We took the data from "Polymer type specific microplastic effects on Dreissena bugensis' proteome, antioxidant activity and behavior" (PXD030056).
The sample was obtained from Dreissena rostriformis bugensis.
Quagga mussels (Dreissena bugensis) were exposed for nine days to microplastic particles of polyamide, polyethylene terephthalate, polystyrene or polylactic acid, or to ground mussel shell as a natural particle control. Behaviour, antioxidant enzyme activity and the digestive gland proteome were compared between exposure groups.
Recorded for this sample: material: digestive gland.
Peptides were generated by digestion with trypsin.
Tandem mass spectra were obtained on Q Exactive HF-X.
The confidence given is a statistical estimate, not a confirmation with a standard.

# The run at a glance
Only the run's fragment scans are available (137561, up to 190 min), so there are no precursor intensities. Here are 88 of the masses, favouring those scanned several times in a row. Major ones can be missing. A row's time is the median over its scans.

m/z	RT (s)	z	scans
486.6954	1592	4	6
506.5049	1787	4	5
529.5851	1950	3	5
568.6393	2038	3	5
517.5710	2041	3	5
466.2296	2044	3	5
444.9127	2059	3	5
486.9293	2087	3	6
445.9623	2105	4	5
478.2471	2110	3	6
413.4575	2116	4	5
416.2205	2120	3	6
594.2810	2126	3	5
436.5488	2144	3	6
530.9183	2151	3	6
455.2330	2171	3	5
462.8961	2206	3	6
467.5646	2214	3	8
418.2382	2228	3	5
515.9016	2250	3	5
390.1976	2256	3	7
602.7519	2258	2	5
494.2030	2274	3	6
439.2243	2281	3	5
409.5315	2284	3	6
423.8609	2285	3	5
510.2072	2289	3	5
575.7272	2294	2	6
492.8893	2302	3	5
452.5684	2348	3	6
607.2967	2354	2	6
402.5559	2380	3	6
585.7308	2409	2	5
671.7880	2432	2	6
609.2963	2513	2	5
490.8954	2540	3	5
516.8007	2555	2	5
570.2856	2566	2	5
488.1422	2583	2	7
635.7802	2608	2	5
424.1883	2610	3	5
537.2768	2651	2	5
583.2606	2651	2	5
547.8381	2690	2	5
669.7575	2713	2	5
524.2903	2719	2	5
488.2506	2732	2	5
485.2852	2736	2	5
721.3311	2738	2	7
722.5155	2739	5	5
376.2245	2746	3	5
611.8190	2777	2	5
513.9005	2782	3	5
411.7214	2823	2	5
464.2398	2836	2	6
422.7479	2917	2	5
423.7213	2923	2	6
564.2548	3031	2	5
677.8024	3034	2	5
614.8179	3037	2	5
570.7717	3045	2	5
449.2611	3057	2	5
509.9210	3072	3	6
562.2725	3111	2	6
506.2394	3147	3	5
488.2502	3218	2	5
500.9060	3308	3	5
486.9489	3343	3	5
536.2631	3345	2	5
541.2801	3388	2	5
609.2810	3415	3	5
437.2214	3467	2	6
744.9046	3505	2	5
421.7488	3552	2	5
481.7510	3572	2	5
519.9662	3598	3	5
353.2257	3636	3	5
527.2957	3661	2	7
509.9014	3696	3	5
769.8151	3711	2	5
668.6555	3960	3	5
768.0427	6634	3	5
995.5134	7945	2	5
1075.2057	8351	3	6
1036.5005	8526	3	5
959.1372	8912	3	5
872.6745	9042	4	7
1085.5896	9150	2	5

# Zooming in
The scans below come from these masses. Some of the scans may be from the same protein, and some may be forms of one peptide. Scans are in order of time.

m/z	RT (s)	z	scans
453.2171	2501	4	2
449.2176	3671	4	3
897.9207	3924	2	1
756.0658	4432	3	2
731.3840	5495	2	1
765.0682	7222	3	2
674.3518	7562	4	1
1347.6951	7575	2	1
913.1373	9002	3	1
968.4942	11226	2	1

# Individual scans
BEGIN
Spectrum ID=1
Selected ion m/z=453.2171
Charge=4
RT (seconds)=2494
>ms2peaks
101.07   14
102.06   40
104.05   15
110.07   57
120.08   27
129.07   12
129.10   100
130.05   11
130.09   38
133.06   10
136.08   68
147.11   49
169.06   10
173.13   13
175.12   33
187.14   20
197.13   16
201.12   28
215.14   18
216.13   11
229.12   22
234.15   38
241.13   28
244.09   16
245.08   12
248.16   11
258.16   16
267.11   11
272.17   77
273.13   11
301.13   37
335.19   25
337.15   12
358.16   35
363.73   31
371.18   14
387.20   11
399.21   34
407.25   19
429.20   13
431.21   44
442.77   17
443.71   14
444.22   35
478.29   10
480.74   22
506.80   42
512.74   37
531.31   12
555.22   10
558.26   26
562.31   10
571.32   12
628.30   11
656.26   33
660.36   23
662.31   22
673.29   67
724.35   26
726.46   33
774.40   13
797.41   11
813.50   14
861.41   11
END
Matched peaks:
147.11: y1 +K
234.15: y2 +S
335.19: y3 +T
724.35: y6 +EM[Oxidation]I
861.41: y7 +H
431.21: y7(2+)
512.74: y8(2+) +Y
258.16: b2 +TR
387.20: b3 +E
444.22: b4 +G
558.26: b5 +N
673.29: b6 +D
337.15: b6(2+)
129.10: y1-H2O
130.09: y1-NH3
216.13: y2-H2O
531.31: y5-CH4SO
660.36: y6-CH4SO
797.41: y7-CH4SO
399.21: y7-CH4SO(2+)
480.74: y8-CH4SO(2+)
241.13: b2-NH3
656.26: b6-NH3
187.14: int IT-CO
197.13: int IT-H2O
201.12: int DL-CO
215.14: int IT
229.12: int DL
267.11: int HE
273.13: int YH-CO
301.13: int YH
102.06: immonium E
104.05: immonium M
110.07: immonium H
136.08: immonium Y
First choice: TREGNDLYHEM[Oxidation]ITSK (0.99)
Protein: ATP synthase subunit beta (DPMN_063231, A0A9D4HJY7, Dreissena polymorpha)

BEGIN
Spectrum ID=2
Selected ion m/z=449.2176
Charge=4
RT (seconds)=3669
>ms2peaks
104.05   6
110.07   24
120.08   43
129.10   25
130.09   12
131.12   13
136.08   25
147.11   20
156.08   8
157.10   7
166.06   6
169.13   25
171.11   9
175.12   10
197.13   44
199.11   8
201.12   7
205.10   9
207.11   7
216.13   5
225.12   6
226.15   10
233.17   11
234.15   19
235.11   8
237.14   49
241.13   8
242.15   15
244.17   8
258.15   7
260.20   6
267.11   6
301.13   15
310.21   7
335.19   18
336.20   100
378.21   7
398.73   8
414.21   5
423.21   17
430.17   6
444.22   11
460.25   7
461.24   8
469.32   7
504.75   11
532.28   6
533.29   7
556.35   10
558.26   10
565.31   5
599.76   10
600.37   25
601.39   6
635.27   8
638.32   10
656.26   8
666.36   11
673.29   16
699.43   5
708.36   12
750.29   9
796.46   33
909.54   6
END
Compared with scan 1, the neutral mass is about 16.00 Da lighter. The peaks in common include scan 1's b2, b4, b5, b6, y1, y2 and y3. Shifted by that mass, divided by the ion's charge: that scan's y6 to 708.36, y7(2+) to 423.21, y8(2+) to 504.75.
Matched peaks:
147.11: y1 +K
234.15: y2 +S
335.19: y3 +T
708.36: y6 +EMI
423.21: y7(2+) +H
504.75: y8(2+) +Y
258.15: b2 +TR
444.22: b4 +EG
558.26: b5 +N
673.29: b6 +D
129.10: y1-H2O
130.09: y1-NH3
216.13: y2-H2O
414.21: y7-H2O(2+)
241.13: b2-NH3
656.26: b6-NH3
599.76: b10-NH3(2+)
430.17: int YHE
104.05: immonium M
110.07: immonium H
136.08: immonium Y
First choice: TREGNDLYHEMITSK (0.99)
Protein: ATP synthase subunit beta (DPMN_063231, A0A9D4HJY7, Dreissena polymorpha)

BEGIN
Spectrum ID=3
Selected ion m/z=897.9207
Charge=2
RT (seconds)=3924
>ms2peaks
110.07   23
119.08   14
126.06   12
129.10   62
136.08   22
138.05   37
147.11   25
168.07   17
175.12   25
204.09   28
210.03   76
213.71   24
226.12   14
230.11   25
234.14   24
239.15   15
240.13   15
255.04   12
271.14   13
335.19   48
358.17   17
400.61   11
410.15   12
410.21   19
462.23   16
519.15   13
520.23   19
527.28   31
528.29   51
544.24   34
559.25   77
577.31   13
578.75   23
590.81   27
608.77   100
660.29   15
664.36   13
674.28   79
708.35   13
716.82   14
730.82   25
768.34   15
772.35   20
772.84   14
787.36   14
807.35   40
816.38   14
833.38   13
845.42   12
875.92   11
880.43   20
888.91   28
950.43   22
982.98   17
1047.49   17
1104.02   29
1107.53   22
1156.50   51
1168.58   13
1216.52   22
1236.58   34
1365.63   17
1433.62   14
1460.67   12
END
Against scan 2, this peptide measures about 0.99 Da heavier. Recurring here: that scan's y1, y2 and y3. Moved by the same mass: that scan's b5 to 559.25, b6 to 674.28.
Matched peaks:
147.11: y1 +K
234.14: y2 +S
335.19: y3 +T
708.35: y6 +EMI
845.42: y7 +H
1236.58: y10 +DLY
559.25: b5
674.28: b6 +D
787.36: b7 +L
950.43: b8 +Y
544.24: b9(2+) +H
1216.52: b10 +E
608.77: b10(2+)
1460.67: b12 +MI
730.82: b12(2+)
129.10: y1-H2O
772.35: b13-H2O(2+)
772.84: b13-NH3(2+)
888.91: p-H2O(2+)
110.07: immonium H
136.08: immonium Y
First choice: TREGN[Deamidated]DLYHEMITSK (0.98)
Protein: ATP synthase subunit beta (DPMN_063231, A0A9D4HJY7, Dreissena polymorpha)

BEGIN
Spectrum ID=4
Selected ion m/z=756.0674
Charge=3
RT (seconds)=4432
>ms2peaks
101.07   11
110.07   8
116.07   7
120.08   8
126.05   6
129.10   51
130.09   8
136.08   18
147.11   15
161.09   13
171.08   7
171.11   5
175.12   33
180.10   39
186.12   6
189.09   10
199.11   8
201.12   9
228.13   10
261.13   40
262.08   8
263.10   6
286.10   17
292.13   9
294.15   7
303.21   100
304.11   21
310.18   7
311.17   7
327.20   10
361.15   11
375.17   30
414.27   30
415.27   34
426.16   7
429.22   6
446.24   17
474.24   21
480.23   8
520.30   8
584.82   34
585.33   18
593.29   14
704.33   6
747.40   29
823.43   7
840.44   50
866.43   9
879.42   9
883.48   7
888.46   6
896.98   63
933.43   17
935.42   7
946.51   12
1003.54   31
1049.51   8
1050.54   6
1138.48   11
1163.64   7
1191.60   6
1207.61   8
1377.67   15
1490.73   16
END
Matched peaks:
175.12: y1 +R
303.21: y2 +K
520.30: y9(2+)
584.82: y10(2+) +E
747.40: y13(2+) +PID
840.44: y15(2+) +GE
896.98: y16(2+) +I
946.51: y17(2+) +V
1003.54: y18(2+) +N
261.13: b2 +IM[Oxidation]
375.17: b3 +N
474.24: b4 +V
888.46: y16-NH3(2+)
311.17: b3-CH4SO
446.24: a4
171.11: int IG
199.11: int PT
262.08: int M[Oxidation]N
327.20: int NVI
361.15: int M[Oxidation]NV
First choice: IM[Oxidation]NVIGEPIDERGPIPTDKR (0.90)
Protein: ATP synthase subunit beta (DPMN_063231, A0A9D4HJY7, Dreissena polymorpha)

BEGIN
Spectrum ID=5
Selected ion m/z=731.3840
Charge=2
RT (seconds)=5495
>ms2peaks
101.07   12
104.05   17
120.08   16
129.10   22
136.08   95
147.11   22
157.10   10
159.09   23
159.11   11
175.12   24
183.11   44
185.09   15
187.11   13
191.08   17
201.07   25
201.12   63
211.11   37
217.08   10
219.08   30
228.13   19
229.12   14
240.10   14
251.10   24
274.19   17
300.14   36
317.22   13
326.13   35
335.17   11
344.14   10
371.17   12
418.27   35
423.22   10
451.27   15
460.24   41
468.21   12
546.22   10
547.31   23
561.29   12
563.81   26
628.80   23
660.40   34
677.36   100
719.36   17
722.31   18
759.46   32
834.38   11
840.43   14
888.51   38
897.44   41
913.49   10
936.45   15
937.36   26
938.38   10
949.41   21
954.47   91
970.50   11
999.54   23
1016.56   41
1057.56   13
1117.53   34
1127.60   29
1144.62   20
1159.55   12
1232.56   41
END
Matched peaks:
147.11: y1 +K
317.22: y3 +GI
418.27: y4 +T
547.31: y5 +E
759.46: y7 +VL
888.51: y8 +E
1016.56: y9 +Q
1144.62: y10 +Q
219.08: b2 +MS
129.10: y1-H2O
999.54: y9-NH3
1127.60: y10-NH3
563.81: y10-H2O(2+)
201.07: b2-H2O
300.14: b3-H2O
897.44: b8-H2O
191.08: a2
101.07: immonium Q
104.05: immonium M
First choice: MSVQQEVLETGIK (0.99)
Protein: ATP synthase subunit beta (DPMN_063231, A0A9D4HJY7, Dreissena polymorpha)

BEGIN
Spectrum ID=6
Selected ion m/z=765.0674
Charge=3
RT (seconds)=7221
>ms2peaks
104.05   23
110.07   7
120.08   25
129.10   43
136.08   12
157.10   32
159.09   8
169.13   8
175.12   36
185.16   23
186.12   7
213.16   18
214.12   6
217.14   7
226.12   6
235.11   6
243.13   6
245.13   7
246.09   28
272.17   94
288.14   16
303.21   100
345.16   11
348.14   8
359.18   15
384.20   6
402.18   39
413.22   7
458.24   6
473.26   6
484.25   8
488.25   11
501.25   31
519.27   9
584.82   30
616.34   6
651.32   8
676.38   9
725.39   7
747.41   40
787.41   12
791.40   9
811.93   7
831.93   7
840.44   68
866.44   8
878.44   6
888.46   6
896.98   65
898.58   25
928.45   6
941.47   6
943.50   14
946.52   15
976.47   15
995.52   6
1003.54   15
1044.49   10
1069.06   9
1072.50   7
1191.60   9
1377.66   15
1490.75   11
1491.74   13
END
Against scan 4, the neutral mass is about 27.00 Da heavier. Recurring here: scan 4's y1, y2, y10(2+), y13(2+), y15(2+), y16(2+), y17(2+) and y18(2+). Moved by the same mass: that scan's b3 to 402.18, b4 to 501.25.
Matched peaks:
175.12: y1 +R
303.21: y2 +K
616.34: y5 +PTD
584.82: y10(2+)
747.41: y13(2+) +PID
811.93: y14(2+) +E
840.44: y15(2+) +G
896.98: y16(2+) +I
946.52: y17(2+) +V
1003.54: y18(2+) +N
1069.06: y19(2+) +M
157.10: b1 +[Carbamyl]-I
288.14: b2 +M
402.18: b3 +N
501.25: b4 +V
831.93: y15-NH3(2+)
888.46: y16-NH3(2+)
129.10: a1
185.16: int VI-CO
186.12: int NV-CO
213.16: int VI
214.12: int NV
246.09: int MN
345.16: int MNV
458.24: int MNVI
104.05: immonium M
First choice: [Carbamyl]-IMNVIGEPIDERGPIPTDKR (0.85); other (0.15)
Protein: ATP synthase subunit beta (DPMN_063231, A0A9D4HJY7, Dreissena polymorpha)

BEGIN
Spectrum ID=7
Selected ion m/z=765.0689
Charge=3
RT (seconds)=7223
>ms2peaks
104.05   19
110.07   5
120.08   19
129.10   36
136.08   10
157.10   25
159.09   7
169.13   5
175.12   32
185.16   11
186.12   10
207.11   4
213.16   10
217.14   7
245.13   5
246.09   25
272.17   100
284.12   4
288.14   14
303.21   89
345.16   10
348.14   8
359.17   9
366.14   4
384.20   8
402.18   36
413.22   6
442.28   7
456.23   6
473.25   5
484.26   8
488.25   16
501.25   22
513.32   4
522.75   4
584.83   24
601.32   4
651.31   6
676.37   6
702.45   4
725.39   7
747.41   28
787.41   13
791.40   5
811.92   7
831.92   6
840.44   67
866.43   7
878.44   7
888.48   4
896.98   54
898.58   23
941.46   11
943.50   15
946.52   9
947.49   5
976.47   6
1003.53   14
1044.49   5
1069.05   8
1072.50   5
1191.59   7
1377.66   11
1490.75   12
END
The same precursor as scan 6 and at about the same time. Recurring here: that scan's y10(2+), y13(2+), y14(2+), y15(2+), y16(2+), y17(2+), y18(2+) and y19(2+).
Matched peaks:
175.12: y1 +R
303.21: y2 +K
584.83: y10(2+)
747.41: y13(2+) +PID
811.92: y14(2+) +E
840.44: y15(2+) +G
896.98: y16(2+) +I
946.52: y17(2+) +V
1003.53: y18(2+) +N
1069.05: y19(2+) +M
157.10: b1 +[Carbamyl]-I
288.14: b2 +M
402.18: b3 +N
501.25: b4 +V
831.92: y15-NH3(2+)
129.10: a1
473.25: a4
185.16: int VI-CO
213.16: int VI
246.09: int MN
284.12: int GEP
345.16: int MNV
104.05: immonium M
First choice: [Carbamyl]-IMNVIGEPIDERGPIPTDKR (0.85); other (0.15)
Protein: ATP synthase subunit beta (DPMN_063231, A0A9D4HJY7, Dreissena polymorpha)

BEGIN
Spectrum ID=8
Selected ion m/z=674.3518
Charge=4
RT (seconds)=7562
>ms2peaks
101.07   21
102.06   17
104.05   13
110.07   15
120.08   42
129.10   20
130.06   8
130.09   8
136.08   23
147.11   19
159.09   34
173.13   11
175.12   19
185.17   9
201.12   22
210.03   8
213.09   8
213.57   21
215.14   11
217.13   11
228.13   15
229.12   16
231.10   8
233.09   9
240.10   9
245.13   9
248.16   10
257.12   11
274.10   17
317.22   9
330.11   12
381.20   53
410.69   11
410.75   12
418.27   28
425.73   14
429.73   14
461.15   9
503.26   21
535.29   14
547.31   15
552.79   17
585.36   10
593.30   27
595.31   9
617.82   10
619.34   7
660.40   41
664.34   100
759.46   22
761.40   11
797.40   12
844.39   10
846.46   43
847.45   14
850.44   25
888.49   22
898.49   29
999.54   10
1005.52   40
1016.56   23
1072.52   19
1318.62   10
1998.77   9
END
Compared with scan 5, this peptide measures about 1232.62 Da heavier. The peaks in common include that scan's y1, y3, y4, y5, y7, y8 and y9.
Matched peaks:
147.11: y1 +K
317.22: y3 +GI
418.27: y4 +T
547.31: y5 +E
660.40: y6 +L
759.46: y7 +V
888.49: y8 +E
1016.56: y9 +Q
593.30: b6
664.34: b7 +A
761.40: b8 +P
381.20: b8(2+)
429.73: b9(2+) +P
1005.52: b10 +F
503.26: b10(2+)
552.79: b11(2+) +V
129.10: y1-H2O
130.09: y1-NH3
201.12: y4-NH3(2+)
999.54: y9-NH3
213.09: int ET-H2O
217.13: int PF-CO
228.13: int VQ
229.12: int VE
231.10: int ET
245.13: int PF
257.12: int QQ
101.07: immonium Q
102.06: immonium E
104.05: immonium M
110.07: immonium H
120.08: immonium F
First choice: AAIHAEAPPFVEMSVQQEVLETGIK (0.99)
Protein: ATP synthase subunit beta (DPMN_063231, A0A9D4HJY7, Dreissena polymorpha)

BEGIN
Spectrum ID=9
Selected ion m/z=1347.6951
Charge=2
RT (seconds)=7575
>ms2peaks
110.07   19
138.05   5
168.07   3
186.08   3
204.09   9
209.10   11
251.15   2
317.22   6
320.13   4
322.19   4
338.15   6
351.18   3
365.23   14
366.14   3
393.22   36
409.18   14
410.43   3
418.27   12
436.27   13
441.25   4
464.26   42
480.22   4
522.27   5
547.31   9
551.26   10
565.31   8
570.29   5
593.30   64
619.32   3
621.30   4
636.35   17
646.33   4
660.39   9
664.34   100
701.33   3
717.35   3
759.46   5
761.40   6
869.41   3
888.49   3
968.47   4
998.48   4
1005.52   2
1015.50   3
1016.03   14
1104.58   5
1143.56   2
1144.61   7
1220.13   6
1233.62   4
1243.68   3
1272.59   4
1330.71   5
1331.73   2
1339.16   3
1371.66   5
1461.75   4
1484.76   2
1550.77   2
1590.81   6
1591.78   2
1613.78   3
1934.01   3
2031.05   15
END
The same neutral mass as scan 8, at another charge and at about the same time. Shared peaks include scan 8's b8, b10, y3, y4, y5, y6, y7 and y8.
Matched peaks:
317.22: y3 +GIK
418.27: y4 +T
547.31: y5 +E
660.39: y6 +L
759.46: y7 +V
888.49: y8 +E
1144.61: y10 +QQ
1243.68: y11 +V
1330.71: y12 +S
1461.75: y13 +M
1590.81: y14 +E
1934.01: y17 +PFV
2031.05: y18 +P
1016.03: y18(2+)
1220.13: y22(2+)
393.22: b4
464.26: b5 +A
593.30: b6 +E
664.34: b7 +A
761.40: b8 +P
1005.52: b10 +PF
1104.58: b11 +V
1233.62: b12 +E
1550.77: b15 +MSV
968.47: b18(2+) +QQE
646.33: b7-H2O
717.35: b14-H2O(2+)
365.23: a4
436.27: a5
565.31: a6
636.35: a7
1339.16: p-NH3(2+)
209.10: int HA
251.15: int IH
320.13: int HAE-H2O
322.19: int AIH
338.15: int HAE
409.18: int HAEA
441.25: int PPFV
570.29: int PPFVE
701.33: int PPFVEM
110.07: immonium H
First choice: AAIHAEAPPFVEMSVQQEVLETGIK (0.99)
Protein: ATP synthase subunit beta (DPMN_063231, A0A9D4HJY7, Dreissena polymorpha)

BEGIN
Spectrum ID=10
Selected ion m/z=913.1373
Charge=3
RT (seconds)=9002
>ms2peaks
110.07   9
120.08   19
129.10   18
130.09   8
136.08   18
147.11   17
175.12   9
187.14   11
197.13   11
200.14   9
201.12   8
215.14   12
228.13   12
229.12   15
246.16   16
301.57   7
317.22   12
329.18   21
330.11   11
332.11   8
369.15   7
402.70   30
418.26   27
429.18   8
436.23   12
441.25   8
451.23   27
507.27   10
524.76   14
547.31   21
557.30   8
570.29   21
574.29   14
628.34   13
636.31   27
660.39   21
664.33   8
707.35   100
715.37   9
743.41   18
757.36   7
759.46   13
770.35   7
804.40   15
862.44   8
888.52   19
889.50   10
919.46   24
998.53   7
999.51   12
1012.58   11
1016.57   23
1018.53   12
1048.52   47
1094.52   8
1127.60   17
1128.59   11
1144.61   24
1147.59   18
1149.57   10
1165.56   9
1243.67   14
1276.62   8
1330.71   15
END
Compared with scan 8, the neutral mass is about 43.01 Da heavier. Shared peaks include that scan's y1, y3, y4, y5, y6, y7 and y9. Moved by the same mass, divided by the ion's charge: scan 8's b6 to 636.31, b7 to 707.35, b8 to 804.40, b8(2+) to 402.70, b9(2+) to 451.23.
Matched peaks:
147.11: y1 +K
317.22: y3 +GI
418.26: y4 +T
547.31: y5 +E
660.39: y6 +L
759.46: y7 +V
888.52: y8 +E
1016.57: y9 +Q
1144.61: y10 +Q
1243.67: y11 +V
1330.71: y12 +S
436.23: b4
507.27: b5 +A
636.31: b6 +E
707.35: b7 +A
804.40: b8 +P
402.70: b8(2+)
451.23: b9(2+) +P
1048.52: b10 +F
524.76: b10(2+)
1147.59: b11 +V
574.29: b11(2+)
1276.62: b12 +E
129.10: y1-H2O
130.09: y1-NH3
201.12: y4-NH3(2+)
1127.60: y10-NH3
200.14: int VQ-CO
228.13: int VQ
229.12: int VE
441.25: int PPFV
570.29: int PPFVE
110.07: immonium H
120.08: immonium F
First choice: [Carbamyl]-AAIHAEAPPFVEMSVQQEVLETGIK (0.85); other (0.15)
Protein: ATP synthase subunit beta (DPMN_063231, A0A9D4HJY7, Dreissena polymorpha)

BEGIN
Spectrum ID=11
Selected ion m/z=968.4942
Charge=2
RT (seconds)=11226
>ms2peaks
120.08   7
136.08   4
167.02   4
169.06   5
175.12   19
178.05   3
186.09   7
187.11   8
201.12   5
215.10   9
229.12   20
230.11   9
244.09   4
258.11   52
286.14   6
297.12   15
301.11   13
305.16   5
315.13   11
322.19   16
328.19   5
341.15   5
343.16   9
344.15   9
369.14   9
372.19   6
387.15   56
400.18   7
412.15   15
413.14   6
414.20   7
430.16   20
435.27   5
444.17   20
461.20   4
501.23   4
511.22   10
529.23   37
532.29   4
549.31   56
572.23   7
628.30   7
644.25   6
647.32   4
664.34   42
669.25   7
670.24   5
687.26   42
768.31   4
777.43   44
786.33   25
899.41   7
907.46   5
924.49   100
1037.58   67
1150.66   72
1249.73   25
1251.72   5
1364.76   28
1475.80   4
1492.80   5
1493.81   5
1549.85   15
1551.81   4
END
Matched peaks: no ion series assigned
First choice: no reliable match

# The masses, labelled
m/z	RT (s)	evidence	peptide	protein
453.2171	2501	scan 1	TREGNDLYHEM[Oxidation]ITSK	ATP synthase subunit beta (A0A9D4HJY7)
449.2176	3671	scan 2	TREGNDLYHEMITSK	ATP synthase subunit beta (A0A9D4HJY7)
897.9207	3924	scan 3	TREGN[Deamidated]DLYHEMITSK	ATP synthase subunit beta (A0A9D4HJY7)
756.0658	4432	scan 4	IM[Oxidation]NVIGEPIDERGPIPTDKR	ATP synthase subunit beta (A0A9D4HJY7)
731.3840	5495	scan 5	MSVQQEVLETGIK	ATP synthase subunit beta (A0A9D4HJY7)
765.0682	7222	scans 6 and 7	[Carbamyl]-IMNVIGEPIDERGPIPTDKR	ATP synthase subunit beta (A0A9D4HJY7)
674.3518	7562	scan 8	AAIHAEAPPFVEMSVQQEVLETGIK	ATP synthase subunit beta (A0A9D4HJY7)
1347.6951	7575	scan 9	AAIHAEAPPFVEMSVQQEVLETGIK	ATP synthase subunit beta (A0A9D4HJY7)
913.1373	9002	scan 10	[Carbamyl]-AAIHAEAPPFVEMSVQQEVLETGIK	ATP synthase subunit beta (A0A9D4HJY7)
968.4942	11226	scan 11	no label	-

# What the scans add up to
- Scans 1, 2, 3, 4, 5, 6, 7, 8, 9 and 10: 4 peptides of ATP synthase subunit beta (DPMN_063231, A0A9D4HJY7, Dreissena polymorpha). These scans cover residues 139-183 and 235-249 of its 523 residues.